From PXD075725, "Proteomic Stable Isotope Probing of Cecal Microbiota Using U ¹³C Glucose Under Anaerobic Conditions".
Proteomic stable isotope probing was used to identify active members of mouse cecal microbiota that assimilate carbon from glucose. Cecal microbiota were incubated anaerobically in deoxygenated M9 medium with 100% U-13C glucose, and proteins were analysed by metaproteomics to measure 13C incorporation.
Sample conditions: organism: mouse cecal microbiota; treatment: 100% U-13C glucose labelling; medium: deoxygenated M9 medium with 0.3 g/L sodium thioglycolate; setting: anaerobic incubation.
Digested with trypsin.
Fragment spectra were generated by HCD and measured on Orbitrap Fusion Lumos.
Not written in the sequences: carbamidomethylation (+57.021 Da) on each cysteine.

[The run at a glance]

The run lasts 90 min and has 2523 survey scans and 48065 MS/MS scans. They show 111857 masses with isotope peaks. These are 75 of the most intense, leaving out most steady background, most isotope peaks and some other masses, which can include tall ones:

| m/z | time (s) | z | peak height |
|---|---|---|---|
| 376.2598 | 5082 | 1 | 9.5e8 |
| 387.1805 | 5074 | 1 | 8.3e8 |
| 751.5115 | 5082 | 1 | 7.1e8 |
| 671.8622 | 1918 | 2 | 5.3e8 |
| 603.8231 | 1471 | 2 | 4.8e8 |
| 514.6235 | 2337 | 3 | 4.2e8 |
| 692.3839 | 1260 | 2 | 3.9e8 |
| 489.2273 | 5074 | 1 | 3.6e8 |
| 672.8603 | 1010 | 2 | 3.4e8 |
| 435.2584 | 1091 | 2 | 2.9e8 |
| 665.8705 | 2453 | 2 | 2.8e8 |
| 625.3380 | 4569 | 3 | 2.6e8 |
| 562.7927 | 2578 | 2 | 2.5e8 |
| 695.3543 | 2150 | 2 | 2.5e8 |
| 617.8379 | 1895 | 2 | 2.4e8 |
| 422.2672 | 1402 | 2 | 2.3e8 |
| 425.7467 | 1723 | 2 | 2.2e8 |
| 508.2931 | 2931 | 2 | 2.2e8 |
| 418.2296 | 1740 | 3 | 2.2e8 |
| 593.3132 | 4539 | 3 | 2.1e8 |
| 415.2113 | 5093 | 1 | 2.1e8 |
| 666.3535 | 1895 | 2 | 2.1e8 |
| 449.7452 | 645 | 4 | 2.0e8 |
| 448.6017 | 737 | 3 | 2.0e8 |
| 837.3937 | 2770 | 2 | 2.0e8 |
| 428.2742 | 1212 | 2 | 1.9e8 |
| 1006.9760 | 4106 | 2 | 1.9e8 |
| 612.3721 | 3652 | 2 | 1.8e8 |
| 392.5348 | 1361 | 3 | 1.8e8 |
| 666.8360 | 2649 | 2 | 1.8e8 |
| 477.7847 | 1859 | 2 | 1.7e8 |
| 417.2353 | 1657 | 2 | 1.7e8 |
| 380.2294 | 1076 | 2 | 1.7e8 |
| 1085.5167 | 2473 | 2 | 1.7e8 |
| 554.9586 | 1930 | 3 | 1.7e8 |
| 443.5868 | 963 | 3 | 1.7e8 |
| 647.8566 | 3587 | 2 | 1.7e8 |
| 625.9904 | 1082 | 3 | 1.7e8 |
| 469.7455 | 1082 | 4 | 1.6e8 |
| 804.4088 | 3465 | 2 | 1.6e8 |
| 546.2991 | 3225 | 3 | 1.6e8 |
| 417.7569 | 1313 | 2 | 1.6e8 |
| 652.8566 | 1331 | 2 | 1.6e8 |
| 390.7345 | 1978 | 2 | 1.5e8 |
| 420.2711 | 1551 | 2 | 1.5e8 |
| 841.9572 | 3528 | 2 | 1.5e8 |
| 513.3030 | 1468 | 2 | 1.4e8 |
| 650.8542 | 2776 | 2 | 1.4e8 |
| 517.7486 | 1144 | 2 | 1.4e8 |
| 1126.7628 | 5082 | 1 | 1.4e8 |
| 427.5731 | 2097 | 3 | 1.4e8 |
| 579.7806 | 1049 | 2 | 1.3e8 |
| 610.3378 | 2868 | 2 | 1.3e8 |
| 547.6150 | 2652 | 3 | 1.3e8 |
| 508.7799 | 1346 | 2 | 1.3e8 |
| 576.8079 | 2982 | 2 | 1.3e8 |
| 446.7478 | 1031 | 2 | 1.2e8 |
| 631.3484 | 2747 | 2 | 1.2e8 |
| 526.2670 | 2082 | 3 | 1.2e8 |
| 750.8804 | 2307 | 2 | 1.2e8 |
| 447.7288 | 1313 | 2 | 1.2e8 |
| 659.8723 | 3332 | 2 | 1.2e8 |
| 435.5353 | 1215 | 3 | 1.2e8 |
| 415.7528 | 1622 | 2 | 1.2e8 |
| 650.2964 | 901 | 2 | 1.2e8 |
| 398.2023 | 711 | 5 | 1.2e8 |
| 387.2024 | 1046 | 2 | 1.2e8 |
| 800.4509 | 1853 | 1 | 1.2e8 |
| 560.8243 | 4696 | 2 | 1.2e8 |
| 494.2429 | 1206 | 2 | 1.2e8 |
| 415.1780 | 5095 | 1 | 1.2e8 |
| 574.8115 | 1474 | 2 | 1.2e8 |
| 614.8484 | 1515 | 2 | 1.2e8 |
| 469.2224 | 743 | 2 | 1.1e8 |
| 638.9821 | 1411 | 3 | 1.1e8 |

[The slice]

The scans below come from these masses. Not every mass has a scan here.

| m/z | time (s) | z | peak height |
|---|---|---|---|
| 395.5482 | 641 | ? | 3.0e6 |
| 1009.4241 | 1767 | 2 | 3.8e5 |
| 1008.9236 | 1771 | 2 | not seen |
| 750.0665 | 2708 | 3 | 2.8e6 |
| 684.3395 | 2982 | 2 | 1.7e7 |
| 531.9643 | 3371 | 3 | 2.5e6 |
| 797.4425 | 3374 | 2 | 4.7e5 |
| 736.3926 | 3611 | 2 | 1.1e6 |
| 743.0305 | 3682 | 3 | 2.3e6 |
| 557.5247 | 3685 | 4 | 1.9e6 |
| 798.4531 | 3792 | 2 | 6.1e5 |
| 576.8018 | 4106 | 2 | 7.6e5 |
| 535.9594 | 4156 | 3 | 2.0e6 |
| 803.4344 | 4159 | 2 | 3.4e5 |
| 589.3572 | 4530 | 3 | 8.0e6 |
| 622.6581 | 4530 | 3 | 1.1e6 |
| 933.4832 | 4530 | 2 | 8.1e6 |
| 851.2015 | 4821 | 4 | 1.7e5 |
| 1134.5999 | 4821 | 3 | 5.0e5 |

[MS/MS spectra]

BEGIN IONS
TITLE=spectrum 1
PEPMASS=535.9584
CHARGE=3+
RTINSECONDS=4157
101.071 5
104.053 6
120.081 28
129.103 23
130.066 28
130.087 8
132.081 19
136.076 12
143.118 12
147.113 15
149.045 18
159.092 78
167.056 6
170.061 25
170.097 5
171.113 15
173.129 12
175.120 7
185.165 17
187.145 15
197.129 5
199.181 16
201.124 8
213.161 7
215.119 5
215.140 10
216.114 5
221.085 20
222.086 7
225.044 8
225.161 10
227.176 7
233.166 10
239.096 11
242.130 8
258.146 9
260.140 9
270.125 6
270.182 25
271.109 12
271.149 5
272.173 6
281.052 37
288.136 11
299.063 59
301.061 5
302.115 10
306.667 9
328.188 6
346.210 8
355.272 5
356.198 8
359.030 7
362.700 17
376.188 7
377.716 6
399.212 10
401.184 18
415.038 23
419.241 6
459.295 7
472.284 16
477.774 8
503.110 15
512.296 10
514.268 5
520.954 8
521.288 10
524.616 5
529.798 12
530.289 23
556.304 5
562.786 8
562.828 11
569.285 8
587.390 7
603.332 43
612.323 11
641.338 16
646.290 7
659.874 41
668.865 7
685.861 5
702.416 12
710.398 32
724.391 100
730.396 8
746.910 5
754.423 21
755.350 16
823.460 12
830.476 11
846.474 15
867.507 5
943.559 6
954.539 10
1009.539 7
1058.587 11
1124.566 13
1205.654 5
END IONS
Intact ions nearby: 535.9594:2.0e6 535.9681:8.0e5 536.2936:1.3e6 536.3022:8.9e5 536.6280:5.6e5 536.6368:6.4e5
Top hit: WTLFDLQDKLAQK - 99%
Explained peaks: 101.071 -> Q immonium | 120.081 -> F immonium | 129.103 -> y1-H2O | 130.087 -> y1-NH3 | 147.113 -> y1 | 159.092 -> W immonium | 258.146 -> y2-NH3 | 260.140 -> a2 | 270.125 -> b2-H2O | 288.136 -> b2 | 346.210 -> y3 | 376.188 -> int(LFD) | 459.295 -> y4 | 472.284 -> y8(2+) | 521.288 -> y9-NH3(2+) | 529.798 -> y9(2+) | 530.289 -> p-NH3(3+) | 587.390 -> y5 | 603.332 -> y10(2+) | 659.874 -> y11(2+) | 702.416 -> y6 | 710.398 -> y12(2+) | 830.476 -> y7 | 943.559 -> y8 | 1058.587 -> y9 | 1205.654 -> y10
Probable second peptide in the scan: IGVIVDWVPAHFPR (3+), giving 171.113 -> b2 | 175.120 -> y1 | 270.182 -> b3 | 272.173 -> y2 | 419.241 -> y3 | 556.304 -> y4 | 724.391 -> y6 | 823.460 -> y7 | 1009.539 -> y8 | 1124.566 -> y9

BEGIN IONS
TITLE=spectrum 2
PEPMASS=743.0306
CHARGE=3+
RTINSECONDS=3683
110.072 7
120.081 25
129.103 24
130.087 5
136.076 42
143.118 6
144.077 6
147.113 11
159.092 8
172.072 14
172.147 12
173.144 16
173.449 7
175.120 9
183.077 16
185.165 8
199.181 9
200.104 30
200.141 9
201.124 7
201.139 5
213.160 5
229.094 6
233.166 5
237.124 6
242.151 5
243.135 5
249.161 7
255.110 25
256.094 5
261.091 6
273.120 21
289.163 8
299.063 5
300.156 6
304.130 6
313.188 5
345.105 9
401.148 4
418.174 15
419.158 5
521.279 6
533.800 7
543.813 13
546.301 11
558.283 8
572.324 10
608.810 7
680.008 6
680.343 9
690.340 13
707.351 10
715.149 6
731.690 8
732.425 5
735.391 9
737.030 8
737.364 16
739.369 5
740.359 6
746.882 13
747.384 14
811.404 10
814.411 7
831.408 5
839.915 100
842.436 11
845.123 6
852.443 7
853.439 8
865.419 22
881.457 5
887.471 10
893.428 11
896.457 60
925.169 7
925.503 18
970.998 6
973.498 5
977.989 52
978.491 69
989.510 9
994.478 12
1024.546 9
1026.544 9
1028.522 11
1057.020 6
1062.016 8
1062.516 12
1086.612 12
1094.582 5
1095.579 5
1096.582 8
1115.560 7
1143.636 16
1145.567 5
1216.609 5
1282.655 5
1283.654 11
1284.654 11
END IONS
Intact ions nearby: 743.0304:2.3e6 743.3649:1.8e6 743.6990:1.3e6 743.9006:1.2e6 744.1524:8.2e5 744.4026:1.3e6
Top hit: NGTYLGEIYTHLGFDKENR - 99%
Explained peaks: 110.072 -> H immonium | 120.081 -> F immonium | 136.076 -> Y immonium | 144.077 -> a2 | 172.072 -> b2 | 175.120 -> y1 | 243.135 -> int(EI) | 255.110 -> b3-H2O | 256.094 -> b3-NH3 | 273.120 -> b3 | 289.163 -> y2 | 300.156 -> int(LGE) | 418.174 -> b4-H2O | 419.158 -> b4-NH3 | 546.301 -> y4 | 558.283 -> y9(2+) | 608.810 -> y10(2+) | 690.340 -> y11(2+) | 737.030 -> p-H2O(3+) | 737.364 -> p-NH3(3+) | 746.882 -> y12(2+) | 747.384 -> y12(2+) M+1 | 811.404 -> y13(2+) | 831.408 -> y14-NH3(2+) | 839.915 -> y14(2+) | 865.419 -> y7 | 896.457 -> y15(2+) | 977.989 -> y16(2+) | 978.491 -> y16(2+) M+1 | 1028.522 -> y17(2+) | 1057.020 -> y18(2+) | 1115.560 -> y9 | 1216.609 -> y10

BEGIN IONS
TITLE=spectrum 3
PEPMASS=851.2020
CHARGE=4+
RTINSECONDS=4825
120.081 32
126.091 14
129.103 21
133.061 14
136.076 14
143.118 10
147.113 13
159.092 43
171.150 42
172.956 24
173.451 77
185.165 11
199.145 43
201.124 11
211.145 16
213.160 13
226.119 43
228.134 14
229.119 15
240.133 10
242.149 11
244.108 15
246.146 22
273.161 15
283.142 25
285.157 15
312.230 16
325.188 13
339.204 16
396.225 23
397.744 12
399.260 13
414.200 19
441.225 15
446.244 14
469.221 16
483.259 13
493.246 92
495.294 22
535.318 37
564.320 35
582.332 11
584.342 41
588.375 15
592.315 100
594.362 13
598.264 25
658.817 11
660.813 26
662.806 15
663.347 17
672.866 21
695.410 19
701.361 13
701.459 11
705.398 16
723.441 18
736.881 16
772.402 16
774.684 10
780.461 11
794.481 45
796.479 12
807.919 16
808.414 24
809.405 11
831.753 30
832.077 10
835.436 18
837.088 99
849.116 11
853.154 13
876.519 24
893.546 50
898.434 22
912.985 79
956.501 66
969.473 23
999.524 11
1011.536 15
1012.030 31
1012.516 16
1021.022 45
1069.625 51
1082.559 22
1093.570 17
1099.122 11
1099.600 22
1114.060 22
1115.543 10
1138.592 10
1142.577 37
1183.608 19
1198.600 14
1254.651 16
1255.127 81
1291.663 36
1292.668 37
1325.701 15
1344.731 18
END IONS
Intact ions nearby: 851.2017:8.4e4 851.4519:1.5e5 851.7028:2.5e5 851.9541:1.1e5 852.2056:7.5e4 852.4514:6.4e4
Top hit: VVLSPINAVPQGWESPLAAFAATLAHEQEVTR - 99%
Explained peaks: 120.081 -> F immonium | 159.092 -> W immonium | 171.150 -> a2 | 185.165 -> int(VL-CO) | 199.145 -> b2 | 201.124 -> int(LS) | 211.145 -> int(PI) | 213.160 -> int(VL) | 226.119 -> int(PQ) | 228.134 -> int(IN) | 229.119 -> int(EV) | 244.108 -> int(GW) | 283.142 -> int(PQG) | 285.157 -> int(NAV) | 312.230 -> b3 | 325.188 -> int(PIN) | 396.225 -> int(PINA) | 399.260 -> b4 | 469.221 -> int(PQGW) | 495.294 -> int(PINAV) | 592.315 -> y10(2+) | 598.264 -> int(PQGWE) | 663.347 -> y12(2+) | 723.441 -> b7 | 736.881 -> y13(2+) | 772.402 -> y14(2+) | 794.481 -> b8 | 807.919 -> y15(2+) | 808.414 -> y15(2+) M+1 | 837.088 -> y23(3+) | 876.519 -> b9-NH3 | 893.546 -> b9 | 898.434 -> y7 | 912.985 -> y17(2+) | 956.501 -> y18(2+) | 969.473 -> y8 | 1012.030 -> y19-H2O(2+) | 1012.516 -> y19-NH3(2+) | 1021.022 -> y19(2+) | 1082.559 -> y9 | 1114.060 -> y20(2+) | 1142.577 -> y21(2+) | 1183.608 -> y10 | 1254.651 -> y11 | 1255.127 -> y23(2+) | 1325.701 -> y12 | 1344.731 -> b13-NH3

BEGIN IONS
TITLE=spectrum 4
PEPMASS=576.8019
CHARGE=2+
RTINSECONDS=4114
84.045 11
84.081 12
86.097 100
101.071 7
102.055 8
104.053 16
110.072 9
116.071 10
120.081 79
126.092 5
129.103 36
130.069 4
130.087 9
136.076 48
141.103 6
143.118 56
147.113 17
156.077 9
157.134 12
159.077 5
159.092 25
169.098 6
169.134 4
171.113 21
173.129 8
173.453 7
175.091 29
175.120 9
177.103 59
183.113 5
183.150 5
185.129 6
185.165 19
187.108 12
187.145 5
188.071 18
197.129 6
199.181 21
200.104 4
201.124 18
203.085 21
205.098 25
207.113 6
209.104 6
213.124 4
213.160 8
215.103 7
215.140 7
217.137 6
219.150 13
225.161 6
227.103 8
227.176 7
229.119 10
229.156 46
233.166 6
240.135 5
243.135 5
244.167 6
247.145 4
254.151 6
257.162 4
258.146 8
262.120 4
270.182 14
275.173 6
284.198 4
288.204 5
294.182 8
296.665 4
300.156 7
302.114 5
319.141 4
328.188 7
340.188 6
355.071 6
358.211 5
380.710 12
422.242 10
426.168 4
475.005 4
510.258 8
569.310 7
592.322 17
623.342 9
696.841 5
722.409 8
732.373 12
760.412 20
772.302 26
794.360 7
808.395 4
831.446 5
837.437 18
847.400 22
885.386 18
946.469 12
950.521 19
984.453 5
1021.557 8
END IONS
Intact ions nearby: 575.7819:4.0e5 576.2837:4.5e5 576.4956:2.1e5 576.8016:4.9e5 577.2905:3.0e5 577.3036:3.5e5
Top hit: MALDVLSEFK - 99%
Explained peaks: 84.045 -> E-H2O immonium | 84.081 -> K-NH3 immonium | 86.097 -> L/I immonium | 102.055 -> E immonium | 104.053 -> M immonium | 120.081 -> F immonium | 129.103 -> y1-H2O | 130.087 -> y1-NH3 | 147.113 -> y1 | 175.091 -> a2 | 203.085 -> b2 | 294.182 -> y2 | 300.156 -> int(ALD) | 328.188 -> int(LDV) | 510.258 -> y4 | 623.342 -> y5 | 722.409 -> y6 | 837.437 -> y7 | 950.521 -> y8 | 1021.557 -> y9

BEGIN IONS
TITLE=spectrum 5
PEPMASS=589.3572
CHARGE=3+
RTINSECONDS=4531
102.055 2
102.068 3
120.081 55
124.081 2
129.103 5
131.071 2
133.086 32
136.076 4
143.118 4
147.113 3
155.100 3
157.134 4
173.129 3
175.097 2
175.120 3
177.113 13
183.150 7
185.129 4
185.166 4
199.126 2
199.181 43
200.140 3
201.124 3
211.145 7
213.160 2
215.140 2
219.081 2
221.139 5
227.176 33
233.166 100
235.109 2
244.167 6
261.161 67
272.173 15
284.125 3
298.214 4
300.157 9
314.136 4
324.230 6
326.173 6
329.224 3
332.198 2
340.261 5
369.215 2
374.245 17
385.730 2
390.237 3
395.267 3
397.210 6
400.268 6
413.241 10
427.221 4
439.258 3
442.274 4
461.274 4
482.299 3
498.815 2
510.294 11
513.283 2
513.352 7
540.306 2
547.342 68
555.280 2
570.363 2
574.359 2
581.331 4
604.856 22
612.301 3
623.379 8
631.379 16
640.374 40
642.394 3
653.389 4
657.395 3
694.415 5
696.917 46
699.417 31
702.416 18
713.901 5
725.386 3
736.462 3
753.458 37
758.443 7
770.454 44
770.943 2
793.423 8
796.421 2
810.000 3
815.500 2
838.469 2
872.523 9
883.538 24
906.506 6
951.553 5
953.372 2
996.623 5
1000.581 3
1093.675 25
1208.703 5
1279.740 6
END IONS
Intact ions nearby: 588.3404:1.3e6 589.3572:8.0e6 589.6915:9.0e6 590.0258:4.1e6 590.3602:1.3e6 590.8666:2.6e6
Top hit: FLILADPLLAGELKPR - 99%
Explained peaks: 102.055 -> E immonium | 120.081 -> F immonium | 157.134 -> int(LA-CO) | 175.120 -> y1 | 183.150 -> int(PL-CO) | 185.129 -> int(LA) | 199.181 -> int(LI-CO) | 211.145 -> int(PL) | 227.176 -> int(LI) | 233.166 -> a2 | 261.161 -> b2 | 272.173 -> y2 | 284.125 -> int(ADP) | 298.214 -> int(ILA) | 300.157 -> int(LAD) | 324.230 -> int(PLL) | 326.173 -> int(DPL) | 340.261 -> int(LIL) | 374.245 -> b3 | 385.730 -> y7(2+) | 395.267 -> int(PLLA) | 397.210 -> int(LADP) | 400.268 -> y3 | 413.241 -> int(ILAD) | 439.258 -> int(DPLL) | 442.274 -> y8(2+) | 498.815 -> y9(2+) | 513.352 -> y4 | 547.342 -> y10(2+) | 581.331 -> int(PLLAGE) | 604.856 -> y11(2+) | 640.374 -> y12(2+) | 642.394 -> y5 | 696.917 -> y13(2+) | 699.417 -> y6 | 753.458 -> y14(2+) | 770.454 -> b7 | 810.000 -> y15(2+) | 883.538 -> b8 | 996.623 -> b9 | 1093.675 -> y10 | 1208.703 -> y11 | 1279.740 -> y12

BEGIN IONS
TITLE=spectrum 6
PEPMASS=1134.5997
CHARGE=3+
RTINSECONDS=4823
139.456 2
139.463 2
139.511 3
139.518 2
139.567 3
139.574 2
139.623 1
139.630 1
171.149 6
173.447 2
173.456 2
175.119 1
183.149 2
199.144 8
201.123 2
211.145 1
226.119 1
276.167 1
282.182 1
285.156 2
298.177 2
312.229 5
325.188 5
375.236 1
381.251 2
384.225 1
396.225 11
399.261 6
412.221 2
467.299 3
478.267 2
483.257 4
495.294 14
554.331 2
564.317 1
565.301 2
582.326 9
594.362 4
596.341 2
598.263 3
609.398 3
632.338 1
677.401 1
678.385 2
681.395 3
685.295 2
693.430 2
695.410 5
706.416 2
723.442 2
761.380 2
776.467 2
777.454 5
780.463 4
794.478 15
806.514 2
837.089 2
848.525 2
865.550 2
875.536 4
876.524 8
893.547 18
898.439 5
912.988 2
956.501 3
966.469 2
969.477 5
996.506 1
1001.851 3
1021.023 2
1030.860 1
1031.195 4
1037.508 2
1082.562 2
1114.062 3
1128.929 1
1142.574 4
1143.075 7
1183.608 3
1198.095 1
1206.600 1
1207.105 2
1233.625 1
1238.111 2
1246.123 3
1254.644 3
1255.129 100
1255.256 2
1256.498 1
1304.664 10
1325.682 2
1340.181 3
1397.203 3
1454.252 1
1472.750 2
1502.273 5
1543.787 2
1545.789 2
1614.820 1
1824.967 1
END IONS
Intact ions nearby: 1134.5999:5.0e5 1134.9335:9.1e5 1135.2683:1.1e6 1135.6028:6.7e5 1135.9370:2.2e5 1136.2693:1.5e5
The same neutral mass as scan 3, in a different charge state and at about the same time. The peaks in common include that scan's y11, y12, y17(2+), y18(2+), y19(2+), y20(2+), y21(2+) and y23(2+).
Top hit: VVLSPINAVPQGWESPLAAFAATLAHEQEVTR - 99%
Explained peaks: 171.149 -> a2 | 175.119 -> y1 | 183.149 -> int(PI-CO) | 199.144 -> b2 | 201.123 -> int(LS) | 211.145 -> int(PI) | 226.119 -> int(PQ) | 276.167 -> y2 | 282.182 -> int(PLA) | 285.156 -> int(NAV) | 298.177 -> int(LSP) | 312.229 -> b3 | 325.188 -> int(PIN) | 375.236 -> y3 | 381.251 -> b4-H2O | 396.225 -> int(PINA) | 399.261 -> b4 | 412.221 -> int(SPIN) | 495.294 -> int(PINAV) | 598.263 -> int(PQGWE) | 609.398 -> b6 | 632.338 -> y5 | 685.295 -> int(PQGWES) | 706.416 -> b7-NH3 | 723.442 -> b7 | 761.380 -> y6 | 776.467 -> b8-H2O | 777.454 -> b8-NH3 | 794.478 -> b8 | 865.550 -> a9 | 875.536 -> b9-H2O | 876.524 -> b9-NH3 | 893.547 -> b9 | 898.439 -> y7 | 912.988 -> y17(2+) | 956.501 -> y18(2+) | 969.477 -> y8 | 1021.023 -> y19(2+) | 1030.860 -> y29(3+) | 1031.195 -> y29(3+) M+1 | 1082.562 -> y9 | 1114.062 -> y20(2+) | 1128.929 -> p-NH3(3+) | 1142.574 -> y21(2+) | 1143.075 -> y21(2+) M+1 | 1183.608 -> y10 | 1198.095 -> y22-NH3(2+) | 1206.600 -> y22(2+) | 1207.105 -> y22(2+) M+1 | 1246.123 -> y23-H2O(2+) | 1254.644 -> y11 | 1255.129 -> y23(2+) | 1304.664 -> y24(2+) | 1325.682 -> y12 | 1340.181 -> y25(2+) | 1397.203 -> y26(2+) | 1472.750 -> y13 | 1502.273 -> y28(2+) | 1543.787 -> y14 | 1545.789 -> y29(2+) | 1614.820 -> y15 | 1824.967 -> y17

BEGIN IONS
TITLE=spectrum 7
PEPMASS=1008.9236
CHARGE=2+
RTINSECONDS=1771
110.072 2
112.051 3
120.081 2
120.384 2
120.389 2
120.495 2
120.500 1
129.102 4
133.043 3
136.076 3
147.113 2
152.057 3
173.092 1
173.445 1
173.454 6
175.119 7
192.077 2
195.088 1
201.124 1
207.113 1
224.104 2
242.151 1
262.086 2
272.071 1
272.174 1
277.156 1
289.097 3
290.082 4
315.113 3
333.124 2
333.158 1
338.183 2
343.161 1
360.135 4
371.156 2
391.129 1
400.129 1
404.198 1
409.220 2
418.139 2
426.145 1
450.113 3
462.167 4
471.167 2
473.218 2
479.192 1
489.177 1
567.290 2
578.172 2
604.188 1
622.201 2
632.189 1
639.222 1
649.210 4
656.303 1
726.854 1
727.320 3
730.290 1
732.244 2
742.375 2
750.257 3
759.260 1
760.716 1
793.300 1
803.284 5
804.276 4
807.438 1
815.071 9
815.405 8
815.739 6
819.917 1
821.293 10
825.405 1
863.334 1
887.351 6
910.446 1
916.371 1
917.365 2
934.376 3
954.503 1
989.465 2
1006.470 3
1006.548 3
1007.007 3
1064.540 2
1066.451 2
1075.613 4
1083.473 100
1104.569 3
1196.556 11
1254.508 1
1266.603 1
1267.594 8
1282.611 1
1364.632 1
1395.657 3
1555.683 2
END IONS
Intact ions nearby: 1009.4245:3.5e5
Top hit: ATCECQAIPVCCGTAYR - 99%
Explained peaks: 133.043 -> C(cam) immonium | 136.076 -> Y immonium | 173.092 -> b2 | 175.119 -> y1 | 262.086 -> int(TC) | 272.071 -> int(CE-H2O) | 289.097 -> int(CQ) | 290.082 -> int(CE) | 315.113 -> b3-H2O | 333.124 -> b3 | 338.183 -> y2 | 360.135 -> int(CQA) | 391.129 -> int(TCE) | 400.129 -> int(ECQ-H2O) | 409.220 -> y3 | 418.139 -> int(ECQ) | 450.113 -> int(CEC) | 462.167 -> b4 | 473.218 -> int(CQAI) | 489.177 -> int(ECQA) | 567.290 -> y5 | 578.172 -> int(CECQ) | 604.188 -> b5-H2O | 622.201 -> b5 | 727.320 -> y6 | 732.244 -> b6-H2O | 750.257 -> b6 | 793.300 -> a7 | 803.284 -> b7-H2O | 821.293 -> b7 | 887.351 -> y7 | 916.371 -> b8-H2O | 934.376 -> b8 | 1066.451 -> y9-NH3 | 1083.473 -> y9 | 1196.556 -> y10 | 1267.594 -> y11 | 1395.657 -> y12 | 1555.683 -> y13

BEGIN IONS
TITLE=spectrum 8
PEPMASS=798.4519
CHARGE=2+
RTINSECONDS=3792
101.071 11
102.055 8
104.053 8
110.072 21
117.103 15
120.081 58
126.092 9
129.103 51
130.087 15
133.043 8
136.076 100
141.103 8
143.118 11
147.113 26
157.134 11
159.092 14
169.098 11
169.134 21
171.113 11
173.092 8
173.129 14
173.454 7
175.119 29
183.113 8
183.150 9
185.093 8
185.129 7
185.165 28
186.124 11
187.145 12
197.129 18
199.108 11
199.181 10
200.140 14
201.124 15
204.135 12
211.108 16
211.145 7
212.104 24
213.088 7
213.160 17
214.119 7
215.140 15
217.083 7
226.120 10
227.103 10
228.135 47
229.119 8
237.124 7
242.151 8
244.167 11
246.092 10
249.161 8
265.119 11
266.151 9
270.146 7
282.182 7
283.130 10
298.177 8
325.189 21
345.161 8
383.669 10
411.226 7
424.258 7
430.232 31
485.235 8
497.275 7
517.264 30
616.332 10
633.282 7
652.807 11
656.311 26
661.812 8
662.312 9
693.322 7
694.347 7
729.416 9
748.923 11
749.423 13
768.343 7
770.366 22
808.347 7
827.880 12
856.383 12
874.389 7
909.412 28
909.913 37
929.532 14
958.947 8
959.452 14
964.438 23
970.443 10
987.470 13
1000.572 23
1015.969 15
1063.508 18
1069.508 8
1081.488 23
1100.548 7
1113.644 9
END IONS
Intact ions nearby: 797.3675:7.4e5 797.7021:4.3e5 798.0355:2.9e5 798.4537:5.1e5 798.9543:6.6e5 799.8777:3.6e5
Top hit: VPTANLASILVSPEGK - 99%
Explained peaks: 102.055 -> E immonium | 129.103 -> y1-H2O | 130.087 -> y1-NH3 | 147.113 -> y1 | 169.134 -> a2 | 186.124 -> y2-H2O | 197.129 -> b2 | 204.135 -> y2 | 298.177 -> b3 | 430.232 -> y4 | 517.264 -> y5 | 616.332 -> y6 | 729.416 -> y7 | 748.923 -> y15(2+) | 749.423 -> y15(2+) M+1 | 929.532 -> y9 | 1000.572 -> y10

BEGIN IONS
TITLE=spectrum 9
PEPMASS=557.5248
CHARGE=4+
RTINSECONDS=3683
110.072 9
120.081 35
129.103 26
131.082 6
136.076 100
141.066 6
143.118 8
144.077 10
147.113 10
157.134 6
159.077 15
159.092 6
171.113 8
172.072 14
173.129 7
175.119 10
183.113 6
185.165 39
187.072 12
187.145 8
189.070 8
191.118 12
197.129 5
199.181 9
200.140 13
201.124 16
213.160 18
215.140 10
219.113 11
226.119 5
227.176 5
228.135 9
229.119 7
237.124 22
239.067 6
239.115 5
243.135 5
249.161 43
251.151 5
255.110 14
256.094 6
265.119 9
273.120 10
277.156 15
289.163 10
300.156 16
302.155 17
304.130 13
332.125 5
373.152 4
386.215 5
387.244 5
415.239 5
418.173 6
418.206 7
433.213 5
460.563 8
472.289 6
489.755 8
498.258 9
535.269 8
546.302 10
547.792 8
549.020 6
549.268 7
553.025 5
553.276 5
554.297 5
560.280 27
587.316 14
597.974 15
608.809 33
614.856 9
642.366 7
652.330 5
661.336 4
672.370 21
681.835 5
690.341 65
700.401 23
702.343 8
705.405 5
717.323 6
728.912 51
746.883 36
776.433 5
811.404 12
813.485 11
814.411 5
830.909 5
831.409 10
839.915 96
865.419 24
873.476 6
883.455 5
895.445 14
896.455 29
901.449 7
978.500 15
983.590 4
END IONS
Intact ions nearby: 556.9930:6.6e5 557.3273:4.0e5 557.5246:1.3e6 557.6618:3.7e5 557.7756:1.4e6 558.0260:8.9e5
Same neutral mass as scan 2, at another charge and at about the same time. Recurring here: scan 2's y4, y7, y10(2+), y11(2+), y12(2+), y13(2+), y14(2+) and y15(2+).
Top hit: NGTYLGEIYTHLGFDKENR - 99%
Explained peaks: 110.072 -> H immonium | 120.081 -> F immonium | 131.082 -> int(GT-CO) | 136.076 -> Y immonium | 141.066 -> int(GT-H2O) | 143.118 -> int(LG-CO) | 144.077 -> a2 | 159.077 -> int(GT) | 171.113 -> int(LG) | 172.072 -> b2 | 175.119 -> y1 | 187.072 -> int(GE) | 215.140 -> int(EI-CO) | 237.124 -> int(TY-CO) | 239.115 -> int(TH) | 243.135 -> int(EI) | 249.161 -> int(YL-CO) | 251.151 -> int(HL) | 255.110 -> b3-H2O | 256.094 -> b3-NH3 | 265.119 -> int(TY) | 273.120 -> b3 | 277.156 -> int(YL) | 289.163 -> y2 | 300.156 -> int(LGE) | 418.173 -> b4-H2O | 418.206 -> y3 | 433.213 -> y7(2+) | 460.563 -> y11(3+) | 489.755 -> y8(2+) | 498.258 -> y12(3+) | 546.302 -> y4 | 549.268 -> b5 | 553.025 -> p-H2O(4+) | 553.276 -> p-NH3(4+) | 560.280 -> y14(3+) | 597.974 -> y15(3+) | 608.809 -> y10(2+) | 652.330 -> y16(3+) | 681.835 -> b12(2+) | 690.341 -> y11(2+) | 717.323 -> b7-H2O | 746.883 -> y12(2+) | 811.404 -> y13(2+) | 830.909 -> y14-H2O(2+) | 831.409 -> y14-NH3(2+) | 839.915 -> y14(2+) | 865.419 -> y7 | 896.455 -> y15(2+) | 978.500 -> y8

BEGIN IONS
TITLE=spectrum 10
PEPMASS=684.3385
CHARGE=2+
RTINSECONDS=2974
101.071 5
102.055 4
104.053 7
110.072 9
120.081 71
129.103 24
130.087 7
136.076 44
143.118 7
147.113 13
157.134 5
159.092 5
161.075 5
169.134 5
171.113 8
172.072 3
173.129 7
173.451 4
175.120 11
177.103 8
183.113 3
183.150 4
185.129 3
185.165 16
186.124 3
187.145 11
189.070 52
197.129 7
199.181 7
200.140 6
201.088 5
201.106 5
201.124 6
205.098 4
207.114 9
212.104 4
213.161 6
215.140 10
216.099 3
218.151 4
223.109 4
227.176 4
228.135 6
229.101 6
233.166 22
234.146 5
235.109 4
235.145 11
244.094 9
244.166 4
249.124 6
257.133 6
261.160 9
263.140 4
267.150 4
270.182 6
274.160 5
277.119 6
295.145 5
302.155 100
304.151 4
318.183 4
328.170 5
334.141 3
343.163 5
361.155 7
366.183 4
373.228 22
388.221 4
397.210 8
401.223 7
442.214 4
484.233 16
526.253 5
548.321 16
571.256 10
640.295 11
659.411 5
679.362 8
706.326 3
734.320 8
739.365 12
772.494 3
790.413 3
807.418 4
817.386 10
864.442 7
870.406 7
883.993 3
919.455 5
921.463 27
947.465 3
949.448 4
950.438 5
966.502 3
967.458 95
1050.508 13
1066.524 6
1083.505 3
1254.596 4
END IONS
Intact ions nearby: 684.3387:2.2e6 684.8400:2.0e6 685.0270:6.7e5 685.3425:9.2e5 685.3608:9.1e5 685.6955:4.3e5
Top hit: MGLVPMVNEYSK - 99%
Explained peaks: 102.055 -> E immonium | 104.053 -> M immonium | 129.103 -> y1-H2O | 130.087 -> y1-NH3 | 136.076 -> Y immonium | 143.118 -> int(GL-CO) | 147.113 -> y1 | 161.075 -> a2 | 169.134 -> int(VP-CO) | 171.113 -> int(GL) | 185.165 -> int(LV-CO) | 189.070 -> b2 | 197.129 -> int(VP) | 201.106 -> int(PM-CO) | 213.161 -> int(LV) | 216.099 -> int(NE-CO) | 229.101 -> int(PM) | 234.146 -> y2 | 244.094 -> int(NE) | 270.182 -> int(GLV) | 274.160 -> a3 | 302.155 -> b3 | 328.170 -> int(VPM) | 343.163 -> int(VNE) | 373.228 -> a4 | 397.210 -> y3 | 401.223 -> b4 | 442.214 -> int(PMVN) | 484.233 -> y8(2+) | 526.253 -> y4 | 571.256 -> int(PMVNE) | 640.295 -> y5 | 734.320 -> int(PMVNEY) | 739.365 -> y6 | 870.406 -> y7 | 949.448 -> y8-H2O | 950.438 -> y8-NH3 | 967.458 -> y8 | 1066.524 -> y9

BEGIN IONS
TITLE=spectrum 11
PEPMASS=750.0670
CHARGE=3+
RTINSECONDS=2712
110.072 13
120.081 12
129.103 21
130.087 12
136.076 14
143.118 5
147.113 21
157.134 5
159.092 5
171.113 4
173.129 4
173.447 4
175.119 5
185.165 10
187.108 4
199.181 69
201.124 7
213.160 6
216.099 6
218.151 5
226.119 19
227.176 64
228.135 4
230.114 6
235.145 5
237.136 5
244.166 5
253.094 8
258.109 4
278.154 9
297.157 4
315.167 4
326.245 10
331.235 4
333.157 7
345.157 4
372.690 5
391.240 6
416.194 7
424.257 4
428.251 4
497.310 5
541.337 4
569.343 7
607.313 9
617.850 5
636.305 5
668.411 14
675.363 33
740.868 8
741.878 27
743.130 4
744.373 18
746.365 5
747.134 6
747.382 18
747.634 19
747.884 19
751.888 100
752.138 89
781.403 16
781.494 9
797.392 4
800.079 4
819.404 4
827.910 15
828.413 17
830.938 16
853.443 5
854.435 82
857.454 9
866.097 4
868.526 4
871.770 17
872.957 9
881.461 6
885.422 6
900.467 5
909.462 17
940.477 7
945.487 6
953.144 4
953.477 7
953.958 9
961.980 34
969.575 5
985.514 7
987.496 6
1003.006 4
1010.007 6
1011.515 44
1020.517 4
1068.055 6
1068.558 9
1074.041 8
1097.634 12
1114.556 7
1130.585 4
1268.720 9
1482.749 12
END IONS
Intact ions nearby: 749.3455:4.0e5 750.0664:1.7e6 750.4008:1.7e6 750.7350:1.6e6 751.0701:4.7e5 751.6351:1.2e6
Top hit: ILVSQPQPTSEKSPYFDIAK - 99%
Explained peaks: 120.081 -> F immonium | 129.103 -> y1-H2O | 130.087 -> y1-NH3 | 136.076 -> Y immonium | 147.113 -> y1 | 199.181 -> a2 | 201.124 -> y2-NH3 | 218.151 -> y2 | 227.176 -> b2 | 297.157 -> int(VSQ-H2O) | 315.167 -> int(VSQ) | 326.245 -> b3 | 331.235 -> y3 | 428.251 -> y4-H2O | 541.337 -> b5 | 636.305 -> int(PYFDI) | 741.878 -> y13(2+) | 797.392 -> y14-NH3(2+) | 853.443 -> y7 | 854.435 -> y15(2+) | 909.462 -> y16-H2O(2+) | 940.477 -> y8 | 961.980 -> y17(2+) | 1003.006 -> y18-NH3(2+) | 1011.515 -> y18(2+) | 1068.055 -> y19(2+) | 1068.558 -> y19(2+) M+1 | 1482.749 -> y13

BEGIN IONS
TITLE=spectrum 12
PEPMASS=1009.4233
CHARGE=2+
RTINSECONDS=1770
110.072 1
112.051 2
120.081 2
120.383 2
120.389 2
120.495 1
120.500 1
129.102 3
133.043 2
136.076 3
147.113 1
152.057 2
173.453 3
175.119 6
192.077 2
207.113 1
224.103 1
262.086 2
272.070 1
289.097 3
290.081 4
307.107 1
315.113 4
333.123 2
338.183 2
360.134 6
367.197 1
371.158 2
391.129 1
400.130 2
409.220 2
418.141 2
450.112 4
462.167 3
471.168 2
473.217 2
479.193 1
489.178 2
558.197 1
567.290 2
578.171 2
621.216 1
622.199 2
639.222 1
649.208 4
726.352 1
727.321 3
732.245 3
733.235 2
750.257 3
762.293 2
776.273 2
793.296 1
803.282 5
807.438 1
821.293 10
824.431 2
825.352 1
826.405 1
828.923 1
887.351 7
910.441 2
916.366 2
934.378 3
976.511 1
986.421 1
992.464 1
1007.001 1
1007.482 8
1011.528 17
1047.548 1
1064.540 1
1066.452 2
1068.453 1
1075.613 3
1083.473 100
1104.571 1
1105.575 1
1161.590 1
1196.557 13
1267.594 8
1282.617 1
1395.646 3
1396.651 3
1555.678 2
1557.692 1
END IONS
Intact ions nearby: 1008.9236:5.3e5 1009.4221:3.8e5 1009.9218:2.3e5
Top hit: ATCECQAIPVCCGTAYR isolated at M+1 - 99%
Explained peaks: 133.043 -> C(cam) immonium | 136.076 -> Y immonium | 175.119 -> y1 | 262.086 -> int(TC) | 272.070 -> int(CE-H2O) | 289.097 -> int(CQ) | 290.081 -> int(CE) | 315.113 -> b3-H2O | 333.123 -> b3 | 338.183 -> y2 | 360.134 -> int(CQA) | 391.129 -> int(TCE) | 400.130 -> int(ECQ-H2O) | 409.220 -> y3 | 418.141 -> int(ECQ) | 450.112 -> int(CEC) | 462.167 -> b4 | 473.217 -> int(CQAI) | 489.178 -> int(ECQA) | 567.290 -> y5 | 578.171 -> int(CECQ) | 622.199 -> b5 | 727.321 -> y6 | 732.245 -> b6-H2O | 733.235 -> b6-NH3 | 750.257 -> b6 | 793.296 -> a7 | 803.282 -> b7-H2O | 821.293 -> b7 | 887.351 -> y7 | 916.366 -> b8-H2O | 934.378 -> b8 | 986.421 -> y8 | 1066.452 -> y9-NH3 | 1083.473 -> y9 | 1196.557 -> y10 | 1267.594 -> y11 | 1395.646 -> y12 | 1396.651 -> y12 M+1 | 1555.678 -> y13

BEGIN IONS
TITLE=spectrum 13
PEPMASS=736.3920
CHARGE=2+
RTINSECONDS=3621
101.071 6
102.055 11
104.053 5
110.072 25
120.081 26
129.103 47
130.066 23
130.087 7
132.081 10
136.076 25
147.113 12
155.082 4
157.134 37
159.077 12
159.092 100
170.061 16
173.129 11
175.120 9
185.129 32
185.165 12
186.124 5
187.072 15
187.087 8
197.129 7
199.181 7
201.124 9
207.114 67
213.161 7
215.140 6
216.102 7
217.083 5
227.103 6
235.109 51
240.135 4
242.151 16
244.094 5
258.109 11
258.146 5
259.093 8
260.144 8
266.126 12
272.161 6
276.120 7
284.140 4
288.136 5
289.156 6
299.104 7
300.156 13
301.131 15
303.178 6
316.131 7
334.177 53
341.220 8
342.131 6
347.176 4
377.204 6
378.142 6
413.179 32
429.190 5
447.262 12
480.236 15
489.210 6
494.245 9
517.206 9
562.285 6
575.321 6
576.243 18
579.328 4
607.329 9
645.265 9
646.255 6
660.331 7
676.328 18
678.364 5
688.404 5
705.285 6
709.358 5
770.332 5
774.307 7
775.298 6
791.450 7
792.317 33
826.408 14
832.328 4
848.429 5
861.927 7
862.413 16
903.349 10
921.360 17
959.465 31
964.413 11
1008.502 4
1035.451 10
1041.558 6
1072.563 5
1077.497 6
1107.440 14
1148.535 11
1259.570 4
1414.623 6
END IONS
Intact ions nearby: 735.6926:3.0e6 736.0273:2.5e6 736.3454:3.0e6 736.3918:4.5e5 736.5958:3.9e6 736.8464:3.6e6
Top hit: LGSAAIDALLEDQR - 40%
Explained peaks: 101.071 -> Q immonium | 102.055 -> E immonium | 175.120 -> y1 | 240.135 -> b3-H2O | 258.146 -> b3 | 303.178 -> y2 | 480.236 -> y8(2+) | 660.331 -> y5 | 959.465 -> y8 | 1072.563 -> y9
Probable second peptide in the scan: IALSMKFPEDNPWNNATEK (3+), giving 147.113 -> y1 | 185.129 -> b2 | 377.204 -> y3 | 562.285 -> y5 | 676.328 -> y6 | 791.450 -> b7 | 1414.623 -> y12

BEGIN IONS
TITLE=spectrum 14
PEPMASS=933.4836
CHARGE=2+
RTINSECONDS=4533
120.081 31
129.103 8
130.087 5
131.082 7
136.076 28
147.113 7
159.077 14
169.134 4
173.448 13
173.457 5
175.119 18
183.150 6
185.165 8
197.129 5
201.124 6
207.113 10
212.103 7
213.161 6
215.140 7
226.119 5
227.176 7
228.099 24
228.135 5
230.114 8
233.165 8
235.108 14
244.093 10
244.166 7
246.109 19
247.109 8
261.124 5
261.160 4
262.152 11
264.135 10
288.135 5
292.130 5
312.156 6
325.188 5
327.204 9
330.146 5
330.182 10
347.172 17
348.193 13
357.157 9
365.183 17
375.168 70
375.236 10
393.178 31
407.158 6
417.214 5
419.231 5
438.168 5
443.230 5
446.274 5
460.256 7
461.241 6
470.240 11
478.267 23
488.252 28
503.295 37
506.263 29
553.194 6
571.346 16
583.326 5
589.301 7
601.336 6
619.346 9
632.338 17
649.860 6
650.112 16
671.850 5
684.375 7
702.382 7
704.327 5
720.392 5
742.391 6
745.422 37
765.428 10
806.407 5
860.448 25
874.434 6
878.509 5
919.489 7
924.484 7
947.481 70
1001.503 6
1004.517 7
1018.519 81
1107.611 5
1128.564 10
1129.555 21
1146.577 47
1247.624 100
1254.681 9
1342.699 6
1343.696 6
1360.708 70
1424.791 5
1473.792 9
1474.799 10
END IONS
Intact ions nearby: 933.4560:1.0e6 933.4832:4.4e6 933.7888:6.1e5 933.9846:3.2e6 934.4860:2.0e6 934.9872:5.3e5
Top hit: SASFILTQASDLEGALSR - 99%
Explained peaks: 120.081 -> F immonium | 131.082 -> a2 | 159.077 -> b2 | 175.119 -> y1 | 197.129 -> int(LT-H2O) | 201.124 -> int(LS) | 207.113 -> int(SF-CO) | 212.103 -> int(TQ-H2O) | 215.140 -> int(LT) | 227.176 -> int(IL) | 228.099 -> b3-H2O | 230.114 -> int(TQ) | 233.165 -> int(FI-CO) | 235.108 -> int(SF) | 246.109 -> b3 | 261.160 -> int(FI) | 262.152 -> y2 | 330.182 -> int(SFI-H2O) | 348.193 -> int(SFI) | 365.183 -> a4 | 375.168 -> b4-H2O | 375.236 -> y3 | 393.178 -> b4 | 419.231 -> int(ASFI) | 446.274 -> y4 | 478.267 -> a5 | 488.252 -> b5-H2O | 503.295 -> y5 | 506.263 -> b5 | 601.336 -> b6-H2O | 619.346 -> b6 | 632.338 -> y6 | 671.850 -> y13-H2O(2+) | 702.382 -> b7-H2O | 720.392 -> b7 | 745.422 -> y7 | 860.448 -> y8 | 919.489 -> b9 | 924.484 -> p-H2O(2+) | 947.481 -> y9 | 1018.519 -> y10 | 1128.564 -> y11-H2O | 1129.555 -> y11-NH3 | 1146.577 -> y11 | 1247.624 -> y12 | 1342.699 -> y13-H2O | 1343.696 -> y13-H2O M+1 | 1360.708 -> y13 | 1473.792 -> y14 | 1474.799 -> y14 M+1

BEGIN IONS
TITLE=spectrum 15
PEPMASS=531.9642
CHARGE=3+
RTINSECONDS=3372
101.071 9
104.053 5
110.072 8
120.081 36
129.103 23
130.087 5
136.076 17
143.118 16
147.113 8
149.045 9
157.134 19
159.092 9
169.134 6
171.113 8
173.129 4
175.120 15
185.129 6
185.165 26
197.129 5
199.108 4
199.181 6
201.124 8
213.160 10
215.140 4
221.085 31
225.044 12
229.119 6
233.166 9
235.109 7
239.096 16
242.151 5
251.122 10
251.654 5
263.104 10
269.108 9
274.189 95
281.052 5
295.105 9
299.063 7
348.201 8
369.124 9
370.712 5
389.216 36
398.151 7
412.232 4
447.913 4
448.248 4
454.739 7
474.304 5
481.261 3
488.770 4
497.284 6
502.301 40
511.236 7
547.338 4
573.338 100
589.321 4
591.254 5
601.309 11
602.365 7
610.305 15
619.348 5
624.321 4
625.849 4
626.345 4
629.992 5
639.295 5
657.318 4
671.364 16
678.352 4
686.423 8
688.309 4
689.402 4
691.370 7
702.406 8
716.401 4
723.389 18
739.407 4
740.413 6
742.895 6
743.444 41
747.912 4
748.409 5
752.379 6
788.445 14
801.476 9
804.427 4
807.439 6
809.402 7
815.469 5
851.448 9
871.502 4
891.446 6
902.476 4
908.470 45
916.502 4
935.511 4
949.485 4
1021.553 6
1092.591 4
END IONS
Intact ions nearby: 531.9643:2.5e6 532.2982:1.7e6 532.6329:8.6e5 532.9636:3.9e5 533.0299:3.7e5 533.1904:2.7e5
Top hit: VLMHELQGLAIDVR - 99%
Explained peaks: 101.071 -> Q immonium | 104.053 -> M immonium | 110.072 -> H immonium | 143.118 -> int(GL-CO) | 157.134 -> int(LA-CO) | 171.113 -> int(GL) | 175.120 -> y1 | 185.129 -> int(LA) | 185.165 -> a2 | 201.124 -> int(ID-CO) | 213.160 -> b2 | 229.119 -> int(ID) | 242.151 -> int(LQ) | 251.654 -> y4(2+) | 269.108 -> int(MH) | 274.189 -> y2 | 389.216 -> y3 | 398.151 -> int(MHE) | 454.739 -> b8(2+) | 481.261 -> b4 | 502.301 -> y4 | 511.236 -> int(LMHE) | 573.338 -> y5 | 610.305 -> b5 | 625.849 -> y11(2+) | 626.345 -> y11(2+) M+1 | 686.423 -> y6 | 691.370 -> y12(2+) | 723.389 -> b6 | 743.444 -> y7 | 747.912 -> y13(2+) | 748.409 -> y13(2+) M+1 | 851.448 -> b7 | 871.502 -> y8 | 891.446 -> b8-NH3 | 908.470 -> b8 | 1021.553 -> b9 | 1092.591 -> b10

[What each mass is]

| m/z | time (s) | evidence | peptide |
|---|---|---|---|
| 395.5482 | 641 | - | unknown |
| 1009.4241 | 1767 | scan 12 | ATCECQAIPVCCGTAYR isolated at M+1 |
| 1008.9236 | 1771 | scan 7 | ATCECQAIPVCCGTAYR |
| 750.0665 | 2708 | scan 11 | ILVSQPQPTSEKSPYFDIAK |
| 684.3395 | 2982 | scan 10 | MGLVPMVNEYSK |
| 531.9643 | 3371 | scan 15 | VLMHELQGLAIDVR |
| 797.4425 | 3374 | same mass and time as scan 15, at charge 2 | VLMHELQGLAIDVR |
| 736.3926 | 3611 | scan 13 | LGSAAIDALLEDQR (only a guess) |
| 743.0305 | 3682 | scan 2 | NGTYLGEIYTHLGFDKENR |
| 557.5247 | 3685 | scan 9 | NGTYLGEIYTHLGFDKENR |
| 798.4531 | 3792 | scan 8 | VPTANLASILVSPEGK |
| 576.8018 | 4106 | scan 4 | MALDVLSEFK |
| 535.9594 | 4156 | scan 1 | WTLFDLQDKLAQK |
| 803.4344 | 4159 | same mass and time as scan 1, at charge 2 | WTLFDLQDKLAQK |
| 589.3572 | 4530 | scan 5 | FLILADPLLAGELKPR |
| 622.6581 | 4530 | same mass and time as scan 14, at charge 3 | SASFILTQASDLEGALSR |
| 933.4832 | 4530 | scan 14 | SASFILTQASDLEGALSR |
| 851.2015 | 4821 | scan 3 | VVLSPINAVPQGWESPLAAFAATLAHEQEVTR |
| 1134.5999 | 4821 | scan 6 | VVLSPINAVPQGWESPLAAFAATLAHEQEVTR |